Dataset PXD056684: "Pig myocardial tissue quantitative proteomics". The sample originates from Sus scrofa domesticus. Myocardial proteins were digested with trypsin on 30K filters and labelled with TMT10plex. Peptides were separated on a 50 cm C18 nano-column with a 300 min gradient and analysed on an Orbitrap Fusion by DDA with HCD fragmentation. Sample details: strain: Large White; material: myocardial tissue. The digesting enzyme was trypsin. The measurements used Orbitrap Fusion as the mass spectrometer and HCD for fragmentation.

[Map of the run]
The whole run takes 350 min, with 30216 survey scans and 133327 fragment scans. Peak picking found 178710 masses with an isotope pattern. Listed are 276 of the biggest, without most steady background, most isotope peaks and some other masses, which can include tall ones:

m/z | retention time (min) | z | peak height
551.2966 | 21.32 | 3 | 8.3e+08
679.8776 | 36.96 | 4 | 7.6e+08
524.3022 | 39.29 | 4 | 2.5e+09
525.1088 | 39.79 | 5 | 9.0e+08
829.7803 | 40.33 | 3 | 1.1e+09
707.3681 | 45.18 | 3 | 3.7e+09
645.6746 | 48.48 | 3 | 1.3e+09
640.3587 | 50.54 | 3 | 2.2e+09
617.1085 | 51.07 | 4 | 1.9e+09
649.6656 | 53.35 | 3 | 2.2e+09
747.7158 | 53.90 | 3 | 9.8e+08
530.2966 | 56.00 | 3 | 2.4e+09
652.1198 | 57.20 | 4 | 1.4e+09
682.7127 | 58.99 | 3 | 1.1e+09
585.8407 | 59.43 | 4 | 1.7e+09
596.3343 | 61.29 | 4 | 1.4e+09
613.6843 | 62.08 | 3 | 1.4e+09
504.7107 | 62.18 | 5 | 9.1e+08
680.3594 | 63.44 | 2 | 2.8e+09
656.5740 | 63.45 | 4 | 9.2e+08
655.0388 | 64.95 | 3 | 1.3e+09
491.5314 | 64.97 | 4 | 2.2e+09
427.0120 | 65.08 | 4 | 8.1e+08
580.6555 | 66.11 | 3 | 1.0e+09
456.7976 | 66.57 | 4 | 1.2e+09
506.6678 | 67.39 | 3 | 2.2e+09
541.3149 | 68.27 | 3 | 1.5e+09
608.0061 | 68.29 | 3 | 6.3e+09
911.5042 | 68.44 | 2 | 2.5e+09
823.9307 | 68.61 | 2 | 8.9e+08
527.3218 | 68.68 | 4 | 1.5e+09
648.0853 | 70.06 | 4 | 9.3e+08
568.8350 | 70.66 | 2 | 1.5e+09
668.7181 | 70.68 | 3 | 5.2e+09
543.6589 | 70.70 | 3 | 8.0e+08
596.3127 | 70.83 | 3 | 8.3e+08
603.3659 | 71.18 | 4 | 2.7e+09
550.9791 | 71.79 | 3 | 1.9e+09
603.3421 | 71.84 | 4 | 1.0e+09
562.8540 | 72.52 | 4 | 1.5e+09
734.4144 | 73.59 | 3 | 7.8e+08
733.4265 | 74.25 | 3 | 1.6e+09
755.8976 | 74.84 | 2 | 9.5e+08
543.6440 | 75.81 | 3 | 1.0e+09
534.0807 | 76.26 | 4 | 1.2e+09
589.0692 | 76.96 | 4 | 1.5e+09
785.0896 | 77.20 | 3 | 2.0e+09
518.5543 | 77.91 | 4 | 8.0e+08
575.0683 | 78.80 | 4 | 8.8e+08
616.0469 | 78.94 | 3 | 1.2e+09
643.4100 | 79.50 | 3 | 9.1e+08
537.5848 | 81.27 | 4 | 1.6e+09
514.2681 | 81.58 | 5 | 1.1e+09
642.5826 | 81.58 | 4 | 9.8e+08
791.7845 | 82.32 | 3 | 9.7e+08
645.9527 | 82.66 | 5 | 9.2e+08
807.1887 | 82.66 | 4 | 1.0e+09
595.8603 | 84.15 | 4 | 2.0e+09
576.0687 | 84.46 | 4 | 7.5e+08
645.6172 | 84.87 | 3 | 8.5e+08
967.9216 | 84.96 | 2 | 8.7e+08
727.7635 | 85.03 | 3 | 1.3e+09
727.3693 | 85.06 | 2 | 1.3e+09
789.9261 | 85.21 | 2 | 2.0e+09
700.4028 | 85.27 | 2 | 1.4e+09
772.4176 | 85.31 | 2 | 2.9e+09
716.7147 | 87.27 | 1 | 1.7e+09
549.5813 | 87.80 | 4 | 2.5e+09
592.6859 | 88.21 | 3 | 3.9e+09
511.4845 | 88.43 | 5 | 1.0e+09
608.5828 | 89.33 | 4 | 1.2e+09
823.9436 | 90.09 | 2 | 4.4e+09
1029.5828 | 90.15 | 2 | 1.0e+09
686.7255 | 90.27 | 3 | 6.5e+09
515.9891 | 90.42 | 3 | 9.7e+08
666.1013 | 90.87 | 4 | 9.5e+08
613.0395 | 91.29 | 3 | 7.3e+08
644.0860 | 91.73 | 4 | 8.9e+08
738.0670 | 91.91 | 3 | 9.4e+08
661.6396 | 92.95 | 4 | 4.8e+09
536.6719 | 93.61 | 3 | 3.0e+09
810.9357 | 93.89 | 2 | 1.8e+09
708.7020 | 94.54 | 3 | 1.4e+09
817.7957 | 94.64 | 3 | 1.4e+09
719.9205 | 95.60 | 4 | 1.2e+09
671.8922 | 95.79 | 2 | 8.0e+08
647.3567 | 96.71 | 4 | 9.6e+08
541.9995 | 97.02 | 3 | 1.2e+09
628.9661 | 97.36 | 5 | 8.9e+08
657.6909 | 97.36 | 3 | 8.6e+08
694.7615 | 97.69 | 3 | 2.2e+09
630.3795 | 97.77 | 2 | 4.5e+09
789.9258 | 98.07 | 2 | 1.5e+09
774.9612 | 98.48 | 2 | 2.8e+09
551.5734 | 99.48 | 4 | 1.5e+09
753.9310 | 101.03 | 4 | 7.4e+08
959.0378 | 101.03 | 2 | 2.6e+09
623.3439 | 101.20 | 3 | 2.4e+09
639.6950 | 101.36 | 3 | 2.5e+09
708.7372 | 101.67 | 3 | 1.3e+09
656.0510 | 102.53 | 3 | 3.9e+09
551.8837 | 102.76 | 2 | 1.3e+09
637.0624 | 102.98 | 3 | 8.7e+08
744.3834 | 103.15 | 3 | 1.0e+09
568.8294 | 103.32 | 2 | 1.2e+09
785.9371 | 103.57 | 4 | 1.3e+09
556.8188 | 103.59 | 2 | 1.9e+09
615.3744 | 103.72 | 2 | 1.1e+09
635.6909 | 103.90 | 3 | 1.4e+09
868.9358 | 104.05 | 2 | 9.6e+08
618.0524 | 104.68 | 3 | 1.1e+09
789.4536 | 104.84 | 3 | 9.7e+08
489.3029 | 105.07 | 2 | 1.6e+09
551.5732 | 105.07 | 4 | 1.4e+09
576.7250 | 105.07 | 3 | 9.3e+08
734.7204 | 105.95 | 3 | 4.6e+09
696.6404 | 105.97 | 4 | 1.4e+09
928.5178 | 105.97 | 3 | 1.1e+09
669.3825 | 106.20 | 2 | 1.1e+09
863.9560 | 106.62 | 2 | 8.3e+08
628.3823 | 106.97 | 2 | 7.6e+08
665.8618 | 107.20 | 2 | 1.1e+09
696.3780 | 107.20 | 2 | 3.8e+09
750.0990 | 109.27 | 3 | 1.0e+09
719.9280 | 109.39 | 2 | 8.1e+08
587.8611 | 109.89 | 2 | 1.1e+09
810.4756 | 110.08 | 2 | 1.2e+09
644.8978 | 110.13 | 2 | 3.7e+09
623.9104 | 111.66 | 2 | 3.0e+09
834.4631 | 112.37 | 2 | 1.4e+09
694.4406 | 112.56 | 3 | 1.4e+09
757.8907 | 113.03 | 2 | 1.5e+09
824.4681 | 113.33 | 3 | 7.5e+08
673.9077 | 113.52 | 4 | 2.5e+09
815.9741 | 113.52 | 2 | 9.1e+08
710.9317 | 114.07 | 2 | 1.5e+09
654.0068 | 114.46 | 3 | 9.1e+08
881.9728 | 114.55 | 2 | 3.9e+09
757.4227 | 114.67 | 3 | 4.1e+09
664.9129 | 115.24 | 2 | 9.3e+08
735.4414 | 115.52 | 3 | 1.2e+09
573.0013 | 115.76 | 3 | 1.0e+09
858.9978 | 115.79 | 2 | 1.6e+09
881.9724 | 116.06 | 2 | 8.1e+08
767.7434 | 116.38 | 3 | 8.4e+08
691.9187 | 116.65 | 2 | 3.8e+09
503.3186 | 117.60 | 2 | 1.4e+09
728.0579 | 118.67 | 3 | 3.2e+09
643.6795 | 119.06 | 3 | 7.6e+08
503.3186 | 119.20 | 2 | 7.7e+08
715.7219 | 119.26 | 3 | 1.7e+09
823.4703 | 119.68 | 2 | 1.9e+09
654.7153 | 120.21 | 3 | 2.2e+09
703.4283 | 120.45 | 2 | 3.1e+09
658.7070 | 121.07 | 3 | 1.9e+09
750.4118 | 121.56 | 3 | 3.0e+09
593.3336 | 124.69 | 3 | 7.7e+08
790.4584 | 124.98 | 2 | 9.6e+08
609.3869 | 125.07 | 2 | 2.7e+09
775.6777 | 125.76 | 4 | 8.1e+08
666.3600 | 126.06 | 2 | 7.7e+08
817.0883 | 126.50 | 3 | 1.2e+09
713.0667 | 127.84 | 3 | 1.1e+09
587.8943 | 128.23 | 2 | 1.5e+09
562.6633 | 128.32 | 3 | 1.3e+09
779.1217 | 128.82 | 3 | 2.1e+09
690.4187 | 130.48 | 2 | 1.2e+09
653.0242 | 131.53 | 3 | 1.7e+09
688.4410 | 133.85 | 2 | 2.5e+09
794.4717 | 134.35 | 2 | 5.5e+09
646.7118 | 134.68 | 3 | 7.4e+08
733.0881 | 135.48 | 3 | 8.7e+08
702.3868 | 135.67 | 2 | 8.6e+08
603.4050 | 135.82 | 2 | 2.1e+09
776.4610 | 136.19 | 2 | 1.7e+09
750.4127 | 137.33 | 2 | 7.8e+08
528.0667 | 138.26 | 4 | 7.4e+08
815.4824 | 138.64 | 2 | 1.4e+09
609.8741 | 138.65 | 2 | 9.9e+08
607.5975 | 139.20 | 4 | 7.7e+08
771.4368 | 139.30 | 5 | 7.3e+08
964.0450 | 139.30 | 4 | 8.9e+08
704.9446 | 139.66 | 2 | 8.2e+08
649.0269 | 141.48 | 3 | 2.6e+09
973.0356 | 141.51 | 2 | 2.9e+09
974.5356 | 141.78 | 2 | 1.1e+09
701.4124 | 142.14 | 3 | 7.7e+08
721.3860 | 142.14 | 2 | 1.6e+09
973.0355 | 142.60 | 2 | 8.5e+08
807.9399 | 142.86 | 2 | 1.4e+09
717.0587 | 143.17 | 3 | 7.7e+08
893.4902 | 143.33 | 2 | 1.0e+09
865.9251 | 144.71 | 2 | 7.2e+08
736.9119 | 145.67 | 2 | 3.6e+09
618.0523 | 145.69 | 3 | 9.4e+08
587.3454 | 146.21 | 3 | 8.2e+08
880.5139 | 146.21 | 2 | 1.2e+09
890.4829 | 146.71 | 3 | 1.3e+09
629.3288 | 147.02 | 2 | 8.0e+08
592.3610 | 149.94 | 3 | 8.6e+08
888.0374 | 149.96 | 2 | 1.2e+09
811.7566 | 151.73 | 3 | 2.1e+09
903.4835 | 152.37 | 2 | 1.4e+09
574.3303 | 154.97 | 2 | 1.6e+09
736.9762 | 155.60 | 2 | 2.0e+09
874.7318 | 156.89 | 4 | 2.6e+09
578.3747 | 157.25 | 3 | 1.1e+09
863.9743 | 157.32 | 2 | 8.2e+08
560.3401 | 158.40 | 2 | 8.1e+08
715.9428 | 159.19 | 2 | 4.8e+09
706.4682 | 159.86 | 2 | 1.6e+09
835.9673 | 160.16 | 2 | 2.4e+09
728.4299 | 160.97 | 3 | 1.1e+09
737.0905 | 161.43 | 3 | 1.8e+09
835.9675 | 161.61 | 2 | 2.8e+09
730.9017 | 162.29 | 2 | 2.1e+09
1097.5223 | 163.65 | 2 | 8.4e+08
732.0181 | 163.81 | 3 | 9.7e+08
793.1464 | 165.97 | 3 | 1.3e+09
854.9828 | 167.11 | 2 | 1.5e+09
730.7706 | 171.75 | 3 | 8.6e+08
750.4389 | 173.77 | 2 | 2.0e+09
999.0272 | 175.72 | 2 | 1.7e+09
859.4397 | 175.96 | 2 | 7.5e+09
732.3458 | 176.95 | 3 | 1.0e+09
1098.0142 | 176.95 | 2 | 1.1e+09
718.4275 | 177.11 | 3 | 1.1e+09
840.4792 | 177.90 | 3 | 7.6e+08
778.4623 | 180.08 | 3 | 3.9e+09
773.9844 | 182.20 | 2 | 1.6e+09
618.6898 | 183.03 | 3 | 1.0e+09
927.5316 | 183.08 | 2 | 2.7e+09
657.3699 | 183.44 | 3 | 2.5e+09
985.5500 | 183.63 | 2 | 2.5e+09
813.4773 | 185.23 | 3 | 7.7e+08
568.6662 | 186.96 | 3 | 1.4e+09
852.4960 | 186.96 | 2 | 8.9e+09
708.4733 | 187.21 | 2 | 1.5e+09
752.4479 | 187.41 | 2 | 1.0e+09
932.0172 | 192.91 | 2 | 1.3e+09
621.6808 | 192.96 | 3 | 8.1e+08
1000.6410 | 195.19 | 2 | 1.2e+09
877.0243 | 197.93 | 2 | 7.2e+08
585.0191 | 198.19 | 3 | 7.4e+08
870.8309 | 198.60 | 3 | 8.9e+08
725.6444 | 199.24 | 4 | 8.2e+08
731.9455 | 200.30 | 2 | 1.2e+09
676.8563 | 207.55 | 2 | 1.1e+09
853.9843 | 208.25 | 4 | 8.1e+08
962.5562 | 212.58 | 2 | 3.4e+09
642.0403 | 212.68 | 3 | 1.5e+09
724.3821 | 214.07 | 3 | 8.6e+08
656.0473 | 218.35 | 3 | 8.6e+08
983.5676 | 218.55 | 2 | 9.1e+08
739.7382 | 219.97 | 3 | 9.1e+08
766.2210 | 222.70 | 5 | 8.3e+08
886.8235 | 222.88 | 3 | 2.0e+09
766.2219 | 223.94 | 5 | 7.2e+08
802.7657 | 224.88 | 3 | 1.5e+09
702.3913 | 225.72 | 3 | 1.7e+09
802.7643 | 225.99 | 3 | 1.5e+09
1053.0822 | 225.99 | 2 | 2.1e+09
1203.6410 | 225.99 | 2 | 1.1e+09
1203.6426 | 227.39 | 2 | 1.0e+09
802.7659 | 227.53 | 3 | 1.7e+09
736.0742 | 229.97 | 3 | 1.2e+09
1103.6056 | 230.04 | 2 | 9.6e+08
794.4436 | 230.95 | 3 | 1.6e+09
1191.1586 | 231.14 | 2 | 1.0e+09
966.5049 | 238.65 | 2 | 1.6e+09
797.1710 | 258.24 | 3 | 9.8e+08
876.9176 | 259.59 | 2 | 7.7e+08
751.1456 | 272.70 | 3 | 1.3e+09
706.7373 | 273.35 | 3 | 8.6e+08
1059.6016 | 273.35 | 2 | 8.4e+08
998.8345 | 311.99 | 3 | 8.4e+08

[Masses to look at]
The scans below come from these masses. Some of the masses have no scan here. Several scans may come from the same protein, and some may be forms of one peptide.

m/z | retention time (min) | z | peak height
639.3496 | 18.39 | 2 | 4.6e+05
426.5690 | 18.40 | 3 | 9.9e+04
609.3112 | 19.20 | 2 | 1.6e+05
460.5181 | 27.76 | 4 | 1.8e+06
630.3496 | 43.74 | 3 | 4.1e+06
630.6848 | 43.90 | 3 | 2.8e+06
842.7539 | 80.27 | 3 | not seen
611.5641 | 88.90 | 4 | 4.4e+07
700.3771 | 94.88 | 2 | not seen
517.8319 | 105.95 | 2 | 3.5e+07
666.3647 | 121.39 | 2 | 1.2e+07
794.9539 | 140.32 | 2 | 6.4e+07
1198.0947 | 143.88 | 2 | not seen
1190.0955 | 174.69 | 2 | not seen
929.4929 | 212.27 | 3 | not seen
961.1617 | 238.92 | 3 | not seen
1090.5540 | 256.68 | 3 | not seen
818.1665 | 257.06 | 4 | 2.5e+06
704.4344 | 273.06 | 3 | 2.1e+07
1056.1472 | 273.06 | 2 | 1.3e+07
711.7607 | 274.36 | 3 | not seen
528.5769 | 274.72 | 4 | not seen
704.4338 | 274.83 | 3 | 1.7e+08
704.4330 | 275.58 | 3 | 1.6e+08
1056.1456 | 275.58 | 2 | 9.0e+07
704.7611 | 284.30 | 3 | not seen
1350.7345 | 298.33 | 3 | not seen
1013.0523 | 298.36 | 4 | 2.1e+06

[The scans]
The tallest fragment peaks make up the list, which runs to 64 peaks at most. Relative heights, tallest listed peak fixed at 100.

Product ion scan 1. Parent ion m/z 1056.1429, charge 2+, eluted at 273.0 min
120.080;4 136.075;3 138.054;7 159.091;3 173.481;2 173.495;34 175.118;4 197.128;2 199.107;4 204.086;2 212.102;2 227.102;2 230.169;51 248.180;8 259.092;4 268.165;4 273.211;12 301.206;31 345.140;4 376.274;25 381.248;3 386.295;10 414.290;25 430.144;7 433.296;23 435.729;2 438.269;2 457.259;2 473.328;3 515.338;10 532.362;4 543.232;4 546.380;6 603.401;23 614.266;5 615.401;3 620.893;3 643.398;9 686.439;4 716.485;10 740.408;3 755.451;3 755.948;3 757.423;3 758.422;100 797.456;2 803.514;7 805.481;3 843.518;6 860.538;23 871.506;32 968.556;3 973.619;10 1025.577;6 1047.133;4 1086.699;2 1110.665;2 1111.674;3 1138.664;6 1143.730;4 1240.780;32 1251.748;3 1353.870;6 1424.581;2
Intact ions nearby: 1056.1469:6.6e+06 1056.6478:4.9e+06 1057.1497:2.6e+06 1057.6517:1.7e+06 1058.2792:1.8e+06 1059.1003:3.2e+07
Ranking:
1. [TMT6plex]-AITQDLPGLLGSLGLGK[TMT6plex] - 0.99
Annotation: intact tag at 230.169, int LPG at 268.165, a1 at 273.211, b1 at 301.206, int TQD at 345.140, y1 at 376.274, int LPGL at 381.248, a2 at 386.295, b2 at 414.290, y2 at 433.296, int PGLLG at 438.269, b3 at 515.338, y3 at 546.380, y4 at 603.401, a4 at 615.401, y11 2+ at 620.893, b4 at 643.398, y5 at 716.485, b5-H2O at 740.408, b5 at 758.422, y6 at 803.514, y7-NH3 at 843.518, y7 at 860.538, b6 at 871.506, b7 at 968.556, y8 at 973.619, b8 at 1025.577, precursor-H2O 2+ at 1047.133, y9 at 1086.699, a9 at 1110.665, a9 13C at 1111.674, b9 at 1138.664, y10 at 1143.730, y11 at 1240.780, b10 at 1251.748, y12 at 1353.870

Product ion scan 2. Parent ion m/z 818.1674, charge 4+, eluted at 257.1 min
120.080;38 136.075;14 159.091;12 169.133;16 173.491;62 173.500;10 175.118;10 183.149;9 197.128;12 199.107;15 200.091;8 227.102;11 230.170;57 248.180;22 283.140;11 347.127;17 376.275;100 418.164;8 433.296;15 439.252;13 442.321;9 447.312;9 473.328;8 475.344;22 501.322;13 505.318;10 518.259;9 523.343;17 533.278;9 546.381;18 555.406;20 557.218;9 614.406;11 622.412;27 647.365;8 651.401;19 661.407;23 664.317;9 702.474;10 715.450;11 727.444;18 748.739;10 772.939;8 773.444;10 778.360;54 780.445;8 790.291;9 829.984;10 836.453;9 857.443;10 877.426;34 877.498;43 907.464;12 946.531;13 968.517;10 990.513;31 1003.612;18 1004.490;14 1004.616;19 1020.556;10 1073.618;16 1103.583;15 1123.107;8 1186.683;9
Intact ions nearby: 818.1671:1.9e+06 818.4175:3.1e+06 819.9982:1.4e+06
Ranking:
1. [TMT6plex]-SSEMNVLIPTEGGDFNEFPVPEQFK[TMT6plex] - 0.99
Annotation: imm F at 120.080, intact tag at 230.170, y1 at 376.275, y5 2+ at 439.252, y2 at 523.343, b3 at 533.278, int PTEGGD at 557.218, y3 at 651.401, b4 at 664.317, b5 at 778.360, y4 at 780.445, b6 at 877.426, y5 at 877.498, b7 at 990.513, y7 at 1073.618

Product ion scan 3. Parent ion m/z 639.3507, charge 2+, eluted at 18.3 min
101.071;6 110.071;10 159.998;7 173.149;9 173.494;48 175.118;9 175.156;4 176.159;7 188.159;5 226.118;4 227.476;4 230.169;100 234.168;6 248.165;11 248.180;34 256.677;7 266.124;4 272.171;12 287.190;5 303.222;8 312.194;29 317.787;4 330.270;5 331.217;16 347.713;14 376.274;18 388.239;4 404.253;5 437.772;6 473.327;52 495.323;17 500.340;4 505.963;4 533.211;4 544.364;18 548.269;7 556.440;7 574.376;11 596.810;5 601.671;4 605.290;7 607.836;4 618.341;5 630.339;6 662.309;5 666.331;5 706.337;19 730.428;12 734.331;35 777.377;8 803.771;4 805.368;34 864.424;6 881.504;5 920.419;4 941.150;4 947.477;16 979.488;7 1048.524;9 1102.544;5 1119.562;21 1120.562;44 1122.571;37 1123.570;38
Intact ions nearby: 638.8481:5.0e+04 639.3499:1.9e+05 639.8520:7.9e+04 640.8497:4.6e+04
Ranking:
1. [TMT6plex]-TGC[Carbamidomethyl]GEAPK[TMT6plex] - 0.99
Annotation: intact tag at 230.169, a1 at 303.222, b1 at 331.217, y1 at 376.274, b2 at 388.239, y2 at 473.327, y3 at 544.364, b3 at 548.269, b4 at 605.290, precursor-H2O 2+ at 630.339, a5 at 706.337, y5 at 730.428, b5 at 734.331, a6 at 777.377, b6 at 805.368, y7 at 947.477

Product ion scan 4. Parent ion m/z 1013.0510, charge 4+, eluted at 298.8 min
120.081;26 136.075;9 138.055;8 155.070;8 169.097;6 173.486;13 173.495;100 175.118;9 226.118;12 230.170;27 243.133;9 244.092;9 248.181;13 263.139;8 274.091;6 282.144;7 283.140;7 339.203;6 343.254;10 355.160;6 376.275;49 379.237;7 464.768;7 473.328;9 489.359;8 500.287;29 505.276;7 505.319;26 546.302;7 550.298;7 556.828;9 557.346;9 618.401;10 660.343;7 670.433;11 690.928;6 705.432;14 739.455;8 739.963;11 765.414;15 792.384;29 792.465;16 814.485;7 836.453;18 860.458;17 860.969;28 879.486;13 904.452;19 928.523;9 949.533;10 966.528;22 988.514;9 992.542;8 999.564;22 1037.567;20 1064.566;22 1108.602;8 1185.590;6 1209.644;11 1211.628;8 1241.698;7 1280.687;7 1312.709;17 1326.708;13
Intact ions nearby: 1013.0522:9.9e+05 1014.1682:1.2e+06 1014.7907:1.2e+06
Ranking:
1. [TMT6plex]-VLDLSGNALEALPPGQGLGPAEPPSLPQLQSLNLSGNR - 0.90
Annotation: y1 at 175.118, int GPA at 226.118, intact tag at 230.170, int PPS at 282.144, int PGQ at 283.140, int LPQ at 339.203, int GPAE at 355.160, y5 at 546.302, int PPGQGL at 550.298, b3 at 557.346, y6 at 660.343, b4 at 670.433, b5-H2O at 739.455, b6 at 814.485, y8 at 860.458, y16 2+ at 860.969, b7 at 928.523, y9 at 988.514, b8 at 999.564, b10 at 1241.698, y12 at 1326.708

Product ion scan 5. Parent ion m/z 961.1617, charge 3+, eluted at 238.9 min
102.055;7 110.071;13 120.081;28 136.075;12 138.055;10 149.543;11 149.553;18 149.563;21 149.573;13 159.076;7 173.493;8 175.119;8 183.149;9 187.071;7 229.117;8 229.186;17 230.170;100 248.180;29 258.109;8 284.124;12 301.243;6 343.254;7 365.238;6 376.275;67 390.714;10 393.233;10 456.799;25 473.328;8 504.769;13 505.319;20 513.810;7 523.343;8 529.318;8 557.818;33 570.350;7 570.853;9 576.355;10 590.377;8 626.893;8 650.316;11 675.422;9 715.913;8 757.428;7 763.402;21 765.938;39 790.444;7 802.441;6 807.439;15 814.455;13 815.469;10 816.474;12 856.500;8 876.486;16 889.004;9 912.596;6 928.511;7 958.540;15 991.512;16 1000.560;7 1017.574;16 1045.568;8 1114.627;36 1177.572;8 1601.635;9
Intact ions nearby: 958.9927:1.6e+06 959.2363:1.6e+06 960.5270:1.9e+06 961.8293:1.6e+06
Ranking:
1. [TMT6plex]-YPC[Carbamidomethyl]LLDADGDAISFPPITNSEK[TMT6plex] - 0.99
Annotation: imm E at 102.055, imm F at 120.081, imm Y at 136.075, intact tag at 230.170, a1 at 365.238, y1 at 376.275, b1 at 393.233, y2 at 505.319, y8 2+ at 557.818, b3 at 650.316, b4 at 763.402, y5 at 807.439, b5 at 876.486, b6 at 991.512, y7-NH3 at 1000.560, y7 at 1017.574, y8 at 1114.627, b8 at 1177.572

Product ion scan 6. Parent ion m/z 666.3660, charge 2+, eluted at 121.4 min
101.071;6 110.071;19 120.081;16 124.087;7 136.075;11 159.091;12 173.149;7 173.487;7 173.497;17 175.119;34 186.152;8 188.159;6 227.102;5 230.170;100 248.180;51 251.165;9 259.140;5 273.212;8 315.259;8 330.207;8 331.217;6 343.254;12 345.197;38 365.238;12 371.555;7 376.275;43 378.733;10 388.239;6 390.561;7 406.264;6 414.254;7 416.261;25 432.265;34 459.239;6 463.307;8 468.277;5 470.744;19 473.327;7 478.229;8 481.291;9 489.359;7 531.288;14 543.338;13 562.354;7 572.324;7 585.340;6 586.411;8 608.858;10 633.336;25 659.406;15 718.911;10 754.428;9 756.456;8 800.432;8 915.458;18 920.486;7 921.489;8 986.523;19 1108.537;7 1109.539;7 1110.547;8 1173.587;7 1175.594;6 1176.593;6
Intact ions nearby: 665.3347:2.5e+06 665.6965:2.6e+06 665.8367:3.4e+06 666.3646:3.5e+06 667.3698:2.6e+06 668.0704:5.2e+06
Ranking: unidentified
Part of the spectrum fits: [TMT6plex]-DNLLDDLQR [z=2] - y1 at 175.119, y3 at 416.261, b2 at 459.239, y4 at 531.288, b3 at 572.324, b5 at 800.432, b6 at 915.458, y8 at 986.523

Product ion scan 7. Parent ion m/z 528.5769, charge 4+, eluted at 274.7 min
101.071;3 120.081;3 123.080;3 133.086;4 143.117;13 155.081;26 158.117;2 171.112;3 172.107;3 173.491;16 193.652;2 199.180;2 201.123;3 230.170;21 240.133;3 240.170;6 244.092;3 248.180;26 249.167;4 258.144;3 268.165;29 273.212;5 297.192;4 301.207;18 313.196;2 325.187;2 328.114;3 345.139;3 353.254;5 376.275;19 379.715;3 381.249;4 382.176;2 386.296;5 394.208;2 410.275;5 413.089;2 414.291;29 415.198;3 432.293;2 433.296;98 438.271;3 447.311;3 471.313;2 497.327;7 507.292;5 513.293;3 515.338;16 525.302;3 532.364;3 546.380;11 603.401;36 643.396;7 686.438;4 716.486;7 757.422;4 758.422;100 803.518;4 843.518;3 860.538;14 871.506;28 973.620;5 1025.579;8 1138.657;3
The same neutral mass as scan 1, at another charge, but 2 min later. Shared peaks include that scan's y1, y2, y3, y4, y5, y6, y7 and y8.
Ranking:
1. [TMT6plex]-AITQDLPGLLGSLGLGK[TMT6plex] - 0.99
Annotation: imm Q at 101.071, int GL-CO at 143.117, int PG at 155.081, int GL at 171.112, int SL at 201.123, intact tag at 230.170, int LGS-H2O at 240.133, int QD at 244.092, int LGS at 258.144, int LPG at 268.165, a1 at 273.212, b1 at 301.207, int TQD at 345.139, y1 at 376.275, int LPGL at 381.249, a2 at 386.296, b2 at 414.291, y2 at 433.296, int PGLLG at 438.271, b3-H2O at 497.327, b3 at 515.338, int PGLLGS at 525.302, y3 at 546.380, y4 at 603.401, b4 at 643.396, y5 at 716.486, b5 at 758.422, y6 at 803.518, y7-NH3 at 843.518, y7 at 860.538, b6 at 871.506, y8 at 973.620, b8 at 1025.579, b9 at 1138.657

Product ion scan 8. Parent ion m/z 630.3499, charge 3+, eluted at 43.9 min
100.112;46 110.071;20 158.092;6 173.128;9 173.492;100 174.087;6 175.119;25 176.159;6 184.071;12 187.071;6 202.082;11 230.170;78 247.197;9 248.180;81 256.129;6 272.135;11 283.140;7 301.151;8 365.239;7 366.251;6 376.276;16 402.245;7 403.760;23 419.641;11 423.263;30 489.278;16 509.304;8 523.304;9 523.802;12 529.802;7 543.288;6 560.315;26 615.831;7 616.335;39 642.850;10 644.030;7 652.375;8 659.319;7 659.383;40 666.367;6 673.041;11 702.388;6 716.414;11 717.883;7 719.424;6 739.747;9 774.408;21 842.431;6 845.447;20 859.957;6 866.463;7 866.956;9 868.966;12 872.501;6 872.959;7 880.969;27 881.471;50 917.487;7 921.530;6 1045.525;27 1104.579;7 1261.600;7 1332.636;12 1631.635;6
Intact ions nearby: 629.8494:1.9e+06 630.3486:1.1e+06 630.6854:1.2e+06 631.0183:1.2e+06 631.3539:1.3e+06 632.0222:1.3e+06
Ranking:
1. [TMT6plex]-ATSVADGISQARSQIR - 0.40
Annotation: y1-NH3 at 158.092, y1 at 175.119, b2 at 402.245, b3 at 489.278, y9 2+ at 529.802, y11 2+ at 615.831, b5 at 659.383, b6 at 774.408

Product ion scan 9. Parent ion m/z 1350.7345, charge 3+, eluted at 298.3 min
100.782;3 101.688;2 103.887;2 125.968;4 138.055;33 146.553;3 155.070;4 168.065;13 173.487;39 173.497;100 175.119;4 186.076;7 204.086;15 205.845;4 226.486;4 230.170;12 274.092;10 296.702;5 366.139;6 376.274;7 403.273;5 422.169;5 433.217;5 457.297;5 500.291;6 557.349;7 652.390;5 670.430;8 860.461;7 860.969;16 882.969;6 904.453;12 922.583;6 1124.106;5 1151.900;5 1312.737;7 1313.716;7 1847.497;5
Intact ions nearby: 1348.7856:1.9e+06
Ranking:
1. [TMT6plex]-VLDLSGNALEALPPGQGLGPAEPPSLPQLQSLNLSGNR selected as M+1 - 0.60
Annotation: y1 at 175.119, intact tag at 230.170, y4 at 433.217, b3 at 557.349, b4 at 670.430, y8 at 860.461, y16 2+ at 860.969, b11 at 1312.737

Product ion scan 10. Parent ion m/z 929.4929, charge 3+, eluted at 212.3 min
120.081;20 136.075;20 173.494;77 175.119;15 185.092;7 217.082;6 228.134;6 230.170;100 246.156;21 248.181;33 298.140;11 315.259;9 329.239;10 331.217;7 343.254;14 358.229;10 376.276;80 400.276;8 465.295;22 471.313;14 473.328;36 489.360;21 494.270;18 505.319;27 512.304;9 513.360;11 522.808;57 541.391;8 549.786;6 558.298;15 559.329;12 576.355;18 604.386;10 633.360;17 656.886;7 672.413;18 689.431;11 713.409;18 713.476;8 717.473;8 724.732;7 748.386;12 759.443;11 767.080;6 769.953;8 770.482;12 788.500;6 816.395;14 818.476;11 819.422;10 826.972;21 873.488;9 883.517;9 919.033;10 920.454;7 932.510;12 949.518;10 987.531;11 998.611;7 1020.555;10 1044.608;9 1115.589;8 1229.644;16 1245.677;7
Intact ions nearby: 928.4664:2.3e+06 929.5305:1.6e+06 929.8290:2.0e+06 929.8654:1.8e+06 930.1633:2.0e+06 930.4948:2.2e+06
Ranking:
1. [TMT6plex]-TLDLSNNQLSEIPAELADC[Carbamidomethyl]PK[TMT6plex] - 0.99
Annotation: intact tag at 230.170, int PAE at 298.140, b1 at 331.217, y1 at 376.276, y2 at 473.328, b3 at 559.329, y3 at 633.360, b4 at 672.413, y4 at 748.386, b5 at 759.443, y5 at 819.422, b6 at 873.488, y6 at 932.510, b7 at 987.531, b8 at 1115.589, y9 at 1229.644

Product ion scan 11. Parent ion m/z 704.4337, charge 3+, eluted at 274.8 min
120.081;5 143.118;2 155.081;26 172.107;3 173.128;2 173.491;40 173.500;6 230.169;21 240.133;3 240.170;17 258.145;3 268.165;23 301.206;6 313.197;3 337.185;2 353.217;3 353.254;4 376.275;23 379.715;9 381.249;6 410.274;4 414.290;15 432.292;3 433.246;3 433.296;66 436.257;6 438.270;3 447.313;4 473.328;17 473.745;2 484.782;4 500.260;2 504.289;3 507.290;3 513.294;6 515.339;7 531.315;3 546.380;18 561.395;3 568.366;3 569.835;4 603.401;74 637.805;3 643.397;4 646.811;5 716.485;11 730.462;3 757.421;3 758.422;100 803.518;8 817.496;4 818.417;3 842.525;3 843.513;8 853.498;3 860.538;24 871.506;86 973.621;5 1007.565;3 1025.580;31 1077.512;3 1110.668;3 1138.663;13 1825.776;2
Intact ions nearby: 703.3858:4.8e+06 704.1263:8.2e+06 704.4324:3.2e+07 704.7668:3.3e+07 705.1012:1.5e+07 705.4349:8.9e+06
The same neutral mass as scan 7, in a different charge state and at about the same time. Shared peaks include scan 7's y1, y2, y3, y4, y5, y6, y7 and y8.
Ranking:
1. [TMT6plex]-AITQDLPGLLGSLGLGK[TMT6plex] - 0.99
Annotation: int PG at 155.081, intact tag at 230.169, int LGS-H2O at 240.133, int LGS at 258.145, int LPG at 268.165, b1 at 301.206, y1 at 376.275, int LPGL at 381.249, b2 at 414.290, y2 at 433.296, int PGLLG at 438.270, b3 at 515.339, y3 at 546.380, y4 at 603.401, b4 at 643.397, y5 at 716.485, b5 at 758.422, y6 at 803.518, y7-H2O at 842.525, y7-NH3 at 843.513, b6-H2O at 853.498, y7 at 860.538, b6 at 871.506, y8 at 973.621, b8-H2O at 1007.565, b8 at 1025.580, a9 at 1110.668, b9 at 1138.663

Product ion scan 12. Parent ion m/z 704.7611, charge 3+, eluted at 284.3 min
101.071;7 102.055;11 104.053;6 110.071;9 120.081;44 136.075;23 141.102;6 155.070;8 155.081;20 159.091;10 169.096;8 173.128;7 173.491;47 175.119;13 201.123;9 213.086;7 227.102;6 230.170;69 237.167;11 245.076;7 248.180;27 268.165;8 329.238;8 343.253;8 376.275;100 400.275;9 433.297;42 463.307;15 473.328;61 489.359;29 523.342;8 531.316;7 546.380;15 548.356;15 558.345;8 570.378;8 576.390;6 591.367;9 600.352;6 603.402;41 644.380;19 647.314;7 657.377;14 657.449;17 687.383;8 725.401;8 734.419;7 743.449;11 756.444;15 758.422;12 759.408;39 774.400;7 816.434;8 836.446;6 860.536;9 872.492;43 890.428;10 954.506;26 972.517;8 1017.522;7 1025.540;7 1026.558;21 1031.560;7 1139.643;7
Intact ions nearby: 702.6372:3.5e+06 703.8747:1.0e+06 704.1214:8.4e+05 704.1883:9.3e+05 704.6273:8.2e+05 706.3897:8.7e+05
Relative to scan 11, the neutral mass is about 0.98 Da heavier. Recurring here: scan 11's y1, y2, y3, y4 and y7. Shifted by that mass: scan 11's b4 to 644.380, b5 to 759.408, b6 to 872.492, b8 to 1026.558, b9 to 1139.643.
Ranking:
1. [TMT6plex]-AITQ[Deamidated]DLPGLLGSLGLGK[TMT6plex] - 0.95
Annotation: intact tag at 230.170, int LPG at 268.165, y1 at 376.275, y2 at 433.297, y3 at 546.380, y4 at 603.402, b4 at 644.380, b5 at 759.408, y7 at 860.536, b6 at 872.492, b8 at 1026.558, b9 at 1139.643

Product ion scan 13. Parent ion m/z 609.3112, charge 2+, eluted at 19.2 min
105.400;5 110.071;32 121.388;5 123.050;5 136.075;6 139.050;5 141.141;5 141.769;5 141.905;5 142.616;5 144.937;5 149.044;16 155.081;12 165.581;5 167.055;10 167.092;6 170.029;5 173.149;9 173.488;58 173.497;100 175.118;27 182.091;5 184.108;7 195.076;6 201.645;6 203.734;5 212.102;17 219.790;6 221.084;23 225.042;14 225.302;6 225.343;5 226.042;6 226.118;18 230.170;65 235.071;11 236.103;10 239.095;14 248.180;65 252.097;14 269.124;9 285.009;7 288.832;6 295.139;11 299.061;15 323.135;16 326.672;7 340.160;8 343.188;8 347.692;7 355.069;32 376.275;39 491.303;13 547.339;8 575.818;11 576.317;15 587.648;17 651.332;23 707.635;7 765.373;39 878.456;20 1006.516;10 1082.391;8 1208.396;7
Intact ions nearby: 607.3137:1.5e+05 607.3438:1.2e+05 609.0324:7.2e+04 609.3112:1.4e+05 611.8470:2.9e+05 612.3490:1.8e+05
Ranking:
1. NPGALNC[Carbamidomethyl]DK[TMT6plex] - 0.99
Annotation: a2 at 184.108, b2-NH3 at 195.076, b2 at 212.102, int PGA at 226.118, intact tag at 230.170, b3-NH3 at 252.097, b3 at 269.124, b4-NH3 at 323.135, b4 at 340.160, y1 at 376.275, y2 at 491.303, y3 at 651.332, y4 at 765.373, y5 at 878.456, y7 at 1006.516

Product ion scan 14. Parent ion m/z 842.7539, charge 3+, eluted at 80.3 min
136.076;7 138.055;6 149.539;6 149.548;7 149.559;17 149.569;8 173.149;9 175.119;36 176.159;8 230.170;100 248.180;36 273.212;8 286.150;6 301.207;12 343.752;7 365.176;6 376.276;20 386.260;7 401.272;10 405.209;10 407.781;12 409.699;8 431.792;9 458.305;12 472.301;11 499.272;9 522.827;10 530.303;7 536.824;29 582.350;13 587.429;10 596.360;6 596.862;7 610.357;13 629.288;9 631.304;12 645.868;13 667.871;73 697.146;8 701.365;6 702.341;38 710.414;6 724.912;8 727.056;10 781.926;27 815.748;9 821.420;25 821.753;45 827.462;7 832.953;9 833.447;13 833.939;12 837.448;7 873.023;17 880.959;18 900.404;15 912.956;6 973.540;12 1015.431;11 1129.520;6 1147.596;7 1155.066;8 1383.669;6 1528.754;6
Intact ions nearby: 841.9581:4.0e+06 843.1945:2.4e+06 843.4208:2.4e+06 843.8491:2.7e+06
Ranking:
1. [TMT6plex]-K[TMT6plex]VQEEFDIDM[Oxidation]DAPETER - 0.99
Annotation: y1 at 175.119, intact tag at 230.170, y2-H2O at 286.150, b2 2+ at 343.752, y3 at 405.209, b3 2+ at 407.781, b4 2+ at 472.301, b5 2+ at 536.824, b1 at 587.429, b6 2+ at 610.357, y5 at 631.304, b7 2+ at 667.871, y6 at 702.341, b9 2+ at 781.926, precursor-CH4SO 3+ at 821.420, precursor-CH4SO 3+ 13C at 821.753, y8-CH4SO at 900.404, b11 2+ at 912.956, y9-CH4SO at 1015.431

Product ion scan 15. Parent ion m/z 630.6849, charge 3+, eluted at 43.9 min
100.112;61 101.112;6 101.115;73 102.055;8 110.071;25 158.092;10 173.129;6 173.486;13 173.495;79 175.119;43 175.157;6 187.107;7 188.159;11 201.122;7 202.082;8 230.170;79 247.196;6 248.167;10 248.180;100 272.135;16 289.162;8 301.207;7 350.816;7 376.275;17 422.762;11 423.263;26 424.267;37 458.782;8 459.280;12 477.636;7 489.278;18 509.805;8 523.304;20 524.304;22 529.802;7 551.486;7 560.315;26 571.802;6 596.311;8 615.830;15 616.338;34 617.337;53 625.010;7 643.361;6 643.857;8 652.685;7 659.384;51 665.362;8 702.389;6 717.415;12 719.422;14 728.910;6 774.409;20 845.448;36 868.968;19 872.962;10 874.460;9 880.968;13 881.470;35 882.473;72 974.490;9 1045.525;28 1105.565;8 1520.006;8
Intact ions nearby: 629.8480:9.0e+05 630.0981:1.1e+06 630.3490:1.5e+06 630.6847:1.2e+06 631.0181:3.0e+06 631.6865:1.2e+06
Ranking:
1. [TMT6plex]-ATSVADGISQARSQIR selected as M+1 - 0.50
Annotation: y1-NH3 at 158.092, y1 at 175.119, intact tag at 230.170, b1 at 301.207, b3 at 489.278, y9 2+ at 529.802, y11 2+ at 615.830, b5 at 659.384, b6 at 774.409

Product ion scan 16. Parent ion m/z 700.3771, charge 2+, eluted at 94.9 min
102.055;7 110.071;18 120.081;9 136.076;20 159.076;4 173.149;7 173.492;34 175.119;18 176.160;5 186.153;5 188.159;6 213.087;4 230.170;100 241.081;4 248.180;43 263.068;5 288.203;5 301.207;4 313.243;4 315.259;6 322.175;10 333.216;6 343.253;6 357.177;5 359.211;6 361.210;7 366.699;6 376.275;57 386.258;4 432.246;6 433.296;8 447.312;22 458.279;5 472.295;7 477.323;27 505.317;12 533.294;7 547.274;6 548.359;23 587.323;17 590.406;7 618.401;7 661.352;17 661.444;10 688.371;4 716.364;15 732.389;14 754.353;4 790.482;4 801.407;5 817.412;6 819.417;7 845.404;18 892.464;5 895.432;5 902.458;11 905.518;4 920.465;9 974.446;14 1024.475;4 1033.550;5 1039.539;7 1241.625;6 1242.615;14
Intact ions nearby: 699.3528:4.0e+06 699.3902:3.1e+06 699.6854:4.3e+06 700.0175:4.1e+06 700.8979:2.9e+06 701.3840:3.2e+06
Ranking:
1. [TMT6plex]-MGGC[Carbamidomethyl]FLEK[TMT6plex] - 0.95
Annotation: imm E at 102.055, imm F at 120.081, intact tag at 230.170, a1 at 333.216, b1 at 361.210, y1 at 376.275, y2 at 505.317, y3 at 618.401, b6 at 895.432, b7 at 1024.475, y7 at 1039.539

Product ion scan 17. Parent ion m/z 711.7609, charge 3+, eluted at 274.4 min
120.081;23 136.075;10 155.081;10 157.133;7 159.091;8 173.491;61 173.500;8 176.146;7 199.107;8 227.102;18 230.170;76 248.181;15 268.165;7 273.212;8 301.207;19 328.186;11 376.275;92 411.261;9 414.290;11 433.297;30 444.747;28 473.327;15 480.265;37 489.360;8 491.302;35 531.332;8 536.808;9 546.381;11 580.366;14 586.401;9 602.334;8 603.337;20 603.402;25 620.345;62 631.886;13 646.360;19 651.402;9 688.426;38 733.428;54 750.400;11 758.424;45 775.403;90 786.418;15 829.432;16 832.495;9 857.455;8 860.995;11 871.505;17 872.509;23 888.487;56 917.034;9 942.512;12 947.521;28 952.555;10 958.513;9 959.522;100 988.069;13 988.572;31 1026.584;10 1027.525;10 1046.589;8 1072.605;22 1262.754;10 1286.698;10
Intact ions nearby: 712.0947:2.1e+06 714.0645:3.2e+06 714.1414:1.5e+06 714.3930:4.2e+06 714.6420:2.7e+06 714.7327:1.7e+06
Ranking: no confident match

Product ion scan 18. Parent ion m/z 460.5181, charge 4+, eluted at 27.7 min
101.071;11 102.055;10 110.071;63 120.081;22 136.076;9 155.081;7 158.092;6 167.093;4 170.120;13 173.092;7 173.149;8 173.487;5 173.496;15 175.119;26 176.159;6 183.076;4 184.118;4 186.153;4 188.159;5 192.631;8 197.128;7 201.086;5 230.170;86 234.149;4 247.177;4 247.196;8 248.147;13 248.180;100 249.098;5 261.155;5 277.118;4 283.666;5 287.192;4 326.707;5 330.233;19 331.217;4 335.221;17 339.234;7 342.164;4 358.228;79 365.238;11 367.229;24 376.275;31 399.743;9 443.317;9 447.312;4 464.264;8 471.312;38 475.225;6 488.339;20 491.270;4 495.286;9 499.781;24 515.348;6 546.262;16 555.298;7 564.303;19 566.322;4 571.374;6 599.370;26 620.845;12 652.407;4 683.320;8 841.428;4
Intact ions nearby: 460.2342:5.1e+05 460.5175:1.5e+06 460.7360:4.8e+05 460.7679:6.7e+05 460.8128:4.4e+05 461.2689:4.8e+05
Ranking:
1. [TMT6plex]-QLQLEAEEHRK[TMT6plex] - 0.99
Annotation: imm Q at 101.071, imm E at 102.055, imm H at 110.071, int EA-CO at 173.092, int EA-H2O at 183.076, int EA at 201.086, intact tag at 230.170, y3-NH3 2+ at 326.707, a1 at 330.233, y3 2+ at 335.221, b1 at 358.228, y1 at 376.275, y4 2+ at 399.743, a2 at 443.317, y5 2+ at 464.264, b2 at 471.312, y6-NH3 2+ at 491.270, y6 2+ at 499.781, y2-NH3 at 515.348, y7-H2O 2+ at 555.298, y7 2+ at 564.303, a3 at 571.374, b3 at 599.370, y8 2+ at 620.845, y3-NH3 at 652.407
Probably mixed in: [TMT6plex]-HQAFEAELHANADR [z=4] - y1 at 175.119, y4 at 475.225, b2 at 495.286, y5 at 546.262, b3 at 566.322, y6 at 683.320

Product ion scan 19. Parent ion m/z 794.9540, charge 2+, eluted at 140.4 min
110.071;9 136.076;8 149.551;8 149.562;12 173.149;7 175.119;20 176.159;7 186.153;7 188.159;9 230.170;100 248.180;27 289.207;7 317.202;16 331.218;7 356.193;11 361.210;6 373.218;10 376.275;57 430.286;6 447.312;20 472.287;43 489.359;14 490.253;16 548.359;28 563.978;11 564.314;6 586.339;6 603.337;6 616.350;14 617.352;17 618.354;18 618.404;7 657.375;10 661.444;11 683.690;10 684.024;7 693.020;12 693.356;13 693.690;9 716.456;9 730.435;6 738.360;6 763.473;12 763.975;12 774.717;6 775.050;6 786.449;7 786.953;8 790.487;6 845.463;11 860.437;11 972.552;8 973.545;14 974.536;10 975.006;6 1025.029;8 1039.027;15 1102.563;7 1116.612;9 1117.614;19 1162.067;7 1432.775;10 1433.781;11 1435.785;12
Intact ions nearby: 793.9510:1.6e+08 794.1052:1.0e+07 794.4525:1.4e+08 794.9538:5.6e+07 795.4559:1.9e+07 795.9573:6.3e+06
Ranking:
1. [TMT6plex]-TVASAATANEIRR - 0.90
Annotation: y1 at 175.119, intact tag at 230.170, b1 at 331.218, b2 at 430.286, b6 at 730.435, precursor-NH3 2+ at 786.449, precursor-NH3 2+ 13C at 786.953

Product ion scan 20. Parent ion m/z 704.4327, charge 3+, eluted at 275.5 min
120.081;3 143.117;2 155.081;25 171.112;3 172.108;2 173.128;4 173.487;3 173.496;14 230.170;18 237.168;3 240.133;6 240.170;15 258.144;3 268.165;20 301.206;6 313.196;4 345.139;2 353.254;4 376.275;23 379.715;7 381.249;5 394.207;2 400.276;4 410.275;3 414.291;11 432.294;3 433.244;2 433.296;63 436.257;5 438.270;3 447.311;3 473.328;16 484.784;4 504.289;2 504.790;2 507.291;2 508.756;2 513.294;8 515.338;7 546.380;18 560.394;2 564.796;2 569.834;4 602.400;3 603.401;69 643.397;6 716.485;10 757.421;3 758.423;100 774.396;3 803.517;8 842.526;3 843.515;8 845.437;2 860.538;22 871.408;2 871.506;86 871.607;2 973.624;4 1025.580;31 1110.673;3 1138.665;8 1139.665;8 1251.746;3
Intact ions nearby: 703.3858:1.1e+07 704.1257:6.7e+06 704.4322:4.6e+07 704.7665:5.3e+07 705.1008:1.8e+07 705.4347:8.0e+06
The same neutral mass as scan 7, at another charge. Shared peaks include that scan's y1, y2, y3, y4, y5, y6, y7 and y8.
Ranking:
1. [TMT6plex]-AITQDLPGLLGSLGLGK[TMT6plex] - 0.99
Annotation: int GL-CO at 143.117, int PG at 155.081, int GL at 171.112, intact tag at 230.170, int LGS-H2O at 240.133, int LGS at 258.144, int LPG at 268.165, b1 at 301.206, int TQD at 345.139, y1 at 376.275, int LPGL at 381.249, b2 at 414.291, y2 at 433.296, int PGLLG at 438.270, b3 at 515.338, y3 at 546.380, y4 at 603.401, b4 at 643.397, y5 at 716.485, b5 at 758.423, y6 at 803.517, y7-H2O at 842.526, y7-NH3 at 843.515, y7 at 860.538, b6 at 871.506, y8 at 973.624, b8 at 1025.580, a9 at 1110.673, b9 at 1138.665, b9 13C at 1139.665, b10 at 1251.746

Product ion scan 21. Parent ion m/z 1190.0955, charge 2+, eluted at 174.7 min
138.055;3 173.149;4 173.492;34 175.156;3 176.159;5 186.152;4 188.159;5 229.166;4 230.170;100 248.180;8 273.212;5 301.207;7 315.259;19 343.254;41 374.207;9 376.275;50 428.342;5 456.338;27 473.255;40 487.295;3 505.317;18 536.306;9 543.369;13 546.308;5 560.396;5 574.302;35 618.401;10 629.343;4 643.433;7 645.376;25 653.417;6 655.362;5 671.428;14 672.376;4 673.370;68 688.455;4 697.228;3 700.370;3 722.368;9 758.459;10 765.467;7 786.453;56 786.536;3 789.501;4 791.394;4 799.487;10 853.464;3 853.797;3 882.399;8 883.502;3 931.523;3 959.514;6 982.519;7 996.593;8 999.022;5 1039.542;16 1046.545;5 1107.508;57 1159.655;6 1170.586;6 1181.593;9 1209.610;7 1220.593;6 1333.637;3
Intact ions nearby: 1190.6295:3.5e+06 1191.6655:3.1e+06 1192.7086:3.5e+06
Against scan 16, the neutral mass is about 979.44 Da heavier. Recurring here: that scan's y1, y2, y3 and y7.
Ranking:
1. [TMT6plex]-LLSQQC[Carbamidomethyl]SYMGGC[Carbamidomethyl]FLEK[TMT6plex] - 0.99
Annotation: intact tag at 230.170, a1 at 315.259, b1 at 343.254, y1 at 376.275, a2 at 428.342, b2 at 456.338, y2 at 505.317, b3 at 543.369, y3 at 618.401, a4 at 643.433, b4-H2O at 653.417, b4 at 671.428, y4 at 765.467, b5 at 799.487, a6 at 931.523, b6 at 959.514, y6 at 982.519, y7 at 1039.542, b7 at 1046.545, y8 at 1170.586, precursor-NH3 2+ at 1181.593, b8 at 1209.610, y9 at 1333.637
Probably mixed in: [TMT6plex]-AGDTVIPLYIPQC[Carbamidomethyl]GEC[Carbamidomethyl]K[TMT6plex] [z=2] - b3 at 473.255, y2 at 536.306, b4 at 574.302, b5 at 673.370, y4 at 722.368, b6 at 786.453, y5 at 882.399, b7 at 883.502, b8 at 996.593, y7 at 1107.508, b9 at 1159.655, y8 at 1220.593

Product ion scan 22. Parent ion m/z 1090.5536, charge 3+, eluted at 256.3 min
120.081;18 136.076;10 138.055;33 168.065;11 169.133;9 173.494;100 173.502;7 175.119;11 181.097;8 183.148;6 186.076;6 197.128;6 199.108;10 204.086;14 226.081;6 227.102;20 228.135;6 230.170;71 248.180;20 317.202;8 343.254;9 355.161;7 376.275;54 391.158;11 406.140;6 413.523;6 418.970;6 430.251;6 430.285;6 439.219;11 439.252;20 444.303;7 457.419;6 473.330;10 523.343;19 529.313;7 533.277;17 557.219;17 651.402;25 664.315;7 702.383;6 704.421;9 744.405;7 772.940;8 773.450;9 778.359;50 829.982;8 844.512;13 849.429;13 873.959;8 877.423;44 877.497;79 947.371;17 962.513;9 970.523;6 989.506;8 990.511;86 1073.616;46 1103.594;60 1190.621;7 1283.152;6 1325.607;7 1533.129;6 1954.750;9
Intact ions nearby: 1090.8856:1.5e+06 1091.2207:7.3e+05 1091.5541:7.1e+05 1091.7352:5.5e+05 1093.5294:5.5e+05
Same neutral mass as scan 2, at another charge. Recurring here: that scan's b6, b7, y1, y2, y3, y5, y5 2+ and y7.
Ranking:
1. [TMT6plex]-SSEMNVLIPTEGGDFNEFPVPEQFK[TMT6plex] - 0.99
Annotation: imm F at 120.081, int PV-CO at 169.133, int PT-H2O at 181.097, int PV at 197.128, int PT at 199.108, int PE at 227.102, intact tag at 230.170, b1 at 317.202, int PEQ at 355.161, y1 at 376.275, int FNE at 391.158, y5-H2O 2+ at 430.251, y5 2+ at 439.252, y2 at 523.343, b3 at 533.277, int PTEGGD at 557.219, y3 at 651.402, b4 at 664.315, b5 at 778.359, a6 at 849.429, b6 at 877.423, y5 at 877.497, a7 at 962.513, b7 at 990.511, y7 at 1073.616, b8 at 1103.594

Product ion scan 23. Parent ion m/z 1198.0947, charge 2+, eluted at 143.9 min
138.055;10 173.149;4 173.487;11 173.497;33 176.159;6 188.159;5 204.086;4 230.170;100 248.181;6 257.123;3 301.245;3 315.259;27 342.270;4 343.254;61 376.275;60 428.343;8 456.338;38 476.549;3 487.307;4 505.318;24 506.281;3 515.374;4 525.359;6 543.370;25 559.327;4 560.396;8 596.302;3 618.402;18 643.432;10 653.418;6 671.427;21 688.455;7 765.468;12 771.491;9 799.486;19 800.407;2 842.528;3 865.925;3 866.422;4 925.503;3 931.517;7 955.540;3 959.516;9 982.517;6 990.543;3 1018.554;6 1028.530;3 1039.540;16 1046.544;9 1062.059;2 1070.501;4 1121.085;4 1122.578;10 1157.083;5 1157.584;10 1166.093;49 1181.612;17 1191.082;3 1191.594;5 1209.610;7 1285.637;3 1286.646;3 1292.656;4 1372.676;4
Compared with scan 21, this peptide measures about 16.00 Da heavier. The peaks in common include that scan's b7, b8, y1, y2, y3, y4, y6 and y7.
Ranking:
1. [TMT6plex]-LLSQQC[Carbamidomethyl]SYM[Oxidation]GGC[Carbamidomethyl]FLEK[TMT6plex] - 0.99
Annotation: intact tag at 230.170, int QQ at 257.123, a1 at 315.259, b1 at 343.254, y1 at 376.275, a2 at 428.343, b2 at 456.338, y2-H2O at 487.307, y2 at 505.318, a3 at 515.374, b3-H2O at 525.359, b3 at 543.370, y3 at 618.402, a4 at 643.432, b4-H2O at 653.418, b4 at 671.427, y4 at 765.468, a5 at 771.491, b5 at 799.486, y5 at 925.503, a6 at 931.517, b6 at 959.516, y6 at 982.517, a7 at 1018.554, b7-H2O at 1028.530, y7 at 1039.540, b7 at 1046.544, y8-CH4SO at 1122.578, precursor-CH4SO 2+ at 1166.093, a8 at 1181.612, b8-H2O at 1191.594, b8 at 1209.610, y9-CH4SO at 1285.637, y9-CH4SO 13C at 1286.646, b9-CH4SO at 1292.656, y10-CH4SO at 1372.676

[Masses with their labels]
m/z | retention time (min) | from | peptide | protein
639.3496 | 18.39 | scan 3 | [TMT6plex]-TGC[Carbamidomethyl]GEAPK[TMT6plex] | SRL
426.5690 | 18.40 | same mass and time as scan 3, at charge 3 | [TMT6plex]-TGC[Carbamidomethyl]GEAPK[TMT6plex] | SRL
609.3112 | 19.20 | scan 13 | NPGALNC[Carbamidomethyl]DK[TMT6plex] | SRL
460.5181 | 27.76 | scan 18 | [TMT6plex]-QLQLEAEEHRK[TMT6plex] | Leucine-rich repeat-containing protein 47 (A0A8D1ZCI9)
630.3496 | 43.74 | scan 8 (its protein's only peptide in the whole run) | [TMT6plex]-ATSVADGISQARSQIR (only a guess) | KCNN2, if the peptide is right (rests on one peptide)
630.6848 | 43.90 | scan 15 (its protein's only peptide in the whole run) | [TMT6plex]-ATSVADGISQARSQIR selected as M+1 (only a guess) | KCNN2, if the peptide is right (rests on one peptide)
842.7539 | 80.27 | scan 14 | [TMT6plex]-K[TMT6plex]VQEEFDIDM[Oxidation]DAPETER | PCP4
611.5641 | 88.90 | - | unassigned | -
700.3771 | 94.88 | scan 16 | [TMT6plex]-MGGC[Carbamidomethyl]FLEK[TMT6plex] | SRL
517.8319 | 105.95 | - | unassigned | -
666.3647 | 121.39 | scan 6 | unassigned | -
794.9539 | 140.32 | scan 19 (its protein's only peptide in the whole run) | [TMT6plex]-TVASAATANEIRR | REPS1 (rests on one peptide)
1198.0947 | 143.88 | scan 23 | [TMT6plex]-LLSQQC[Carbamidomethyl]SYM[Oxidation]GGC[Carbamidomethyl]FLEK[TMT6plex] | SRL
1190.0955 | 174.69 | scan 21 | [TMT6plex]-LLSQQC[Carbamidomethyl]SYMGGC[Carbamidomethyl]FLEK[TMT6plex] | SRL
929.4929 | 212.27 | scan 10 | [TMT6plex]-TLDLSNNQLSEIPAELADC[Carbamidomethyl]PK[TMT6plex] | Leucine-rich repeat-containing protein 47 (A0A8D1ZCI9)
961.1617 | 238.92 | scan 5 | [TMT6plex]-YPC[Carbamidomethyl]LLDADGDAISFPPITNSEK[TMT6plex] | Leucine-rich repeat-containing protein 47 (A0A8D1ZCI9)
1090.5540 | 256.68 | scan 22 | [TMT6plex]-SSEMNVLIPTEGGDFNEFPVPEQFK[TMT6plex] | CAP1
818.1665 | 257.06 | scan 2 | [TMT6plex]-SSEMNVLIPTEGGDFNEFPVPEQFK[TMT6plex] | CAP1
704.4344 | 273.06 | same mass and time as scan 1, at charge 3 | [TMT6plex]-AITQDLPGLLGSLGLGK[TMT6plex] | SRL
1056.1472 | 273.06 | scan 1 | [TMT6plex]-AITQDLPGLLGSLGLGK[TMT6plex] | SRL
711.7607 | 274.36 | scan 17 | unassigned | -
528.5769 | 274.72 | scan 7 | [TMT6plex]-AITQDLPGLLGSLGLGK[TMT6plex] | SRL
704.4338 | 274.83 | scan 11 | [TMT6plex]-AITQDLPGLLGSLGLGK[TMT6plex] | SRL
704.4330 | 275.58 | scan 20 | [TMT6plex]-AITQDLPGLLGSLGLGK[TMT6plex] | SRL
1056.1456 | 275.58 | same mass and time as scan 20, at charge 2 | [TMT6plex]-AITQDLPGLLGSLGLGK[TMT6plex] | SRL
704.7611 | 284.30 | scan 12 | [TMT6plex]-AITQ[Deamidated]DLPGLLGSLGLGK[TMT6plex] | SRL
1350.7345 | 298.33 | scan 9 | [TMT6plex]-VLDLSGNALEALPPGQGLGPAEPPSLPQLQSLNLSGNR selected as M+1 (uncertain) | Leucine-rich repeat-containing protein 47 (A0A8D1ZCI9), if the peptide is right
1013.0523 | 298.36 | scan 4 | [TMT6plex]-VLDLSGNALEALPPGQGLGPAEPPSLPQLQSLNLSGNR | Leucine-rich repeat-containing protein 47 (A0A8D1ZCI9)

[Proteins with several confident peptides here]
- Scans 1, 3, 7, 11, 12, 13, 16, 20, 21 and 23: 5 peptides of Sarcalumenin (SRL, F1RK48). These scans cover residues 746-761 and 765-798 of its 804 residues.
- Scans 4, 5, 10 and 18: 4 peptides of Leucine-rich repeat-containing protein 47 (A0A8D1ZCI9). These scans cover residues 104-141, 207-227, 415-425 and 448-469 of its 583 residues. Scan 9 may belong here too.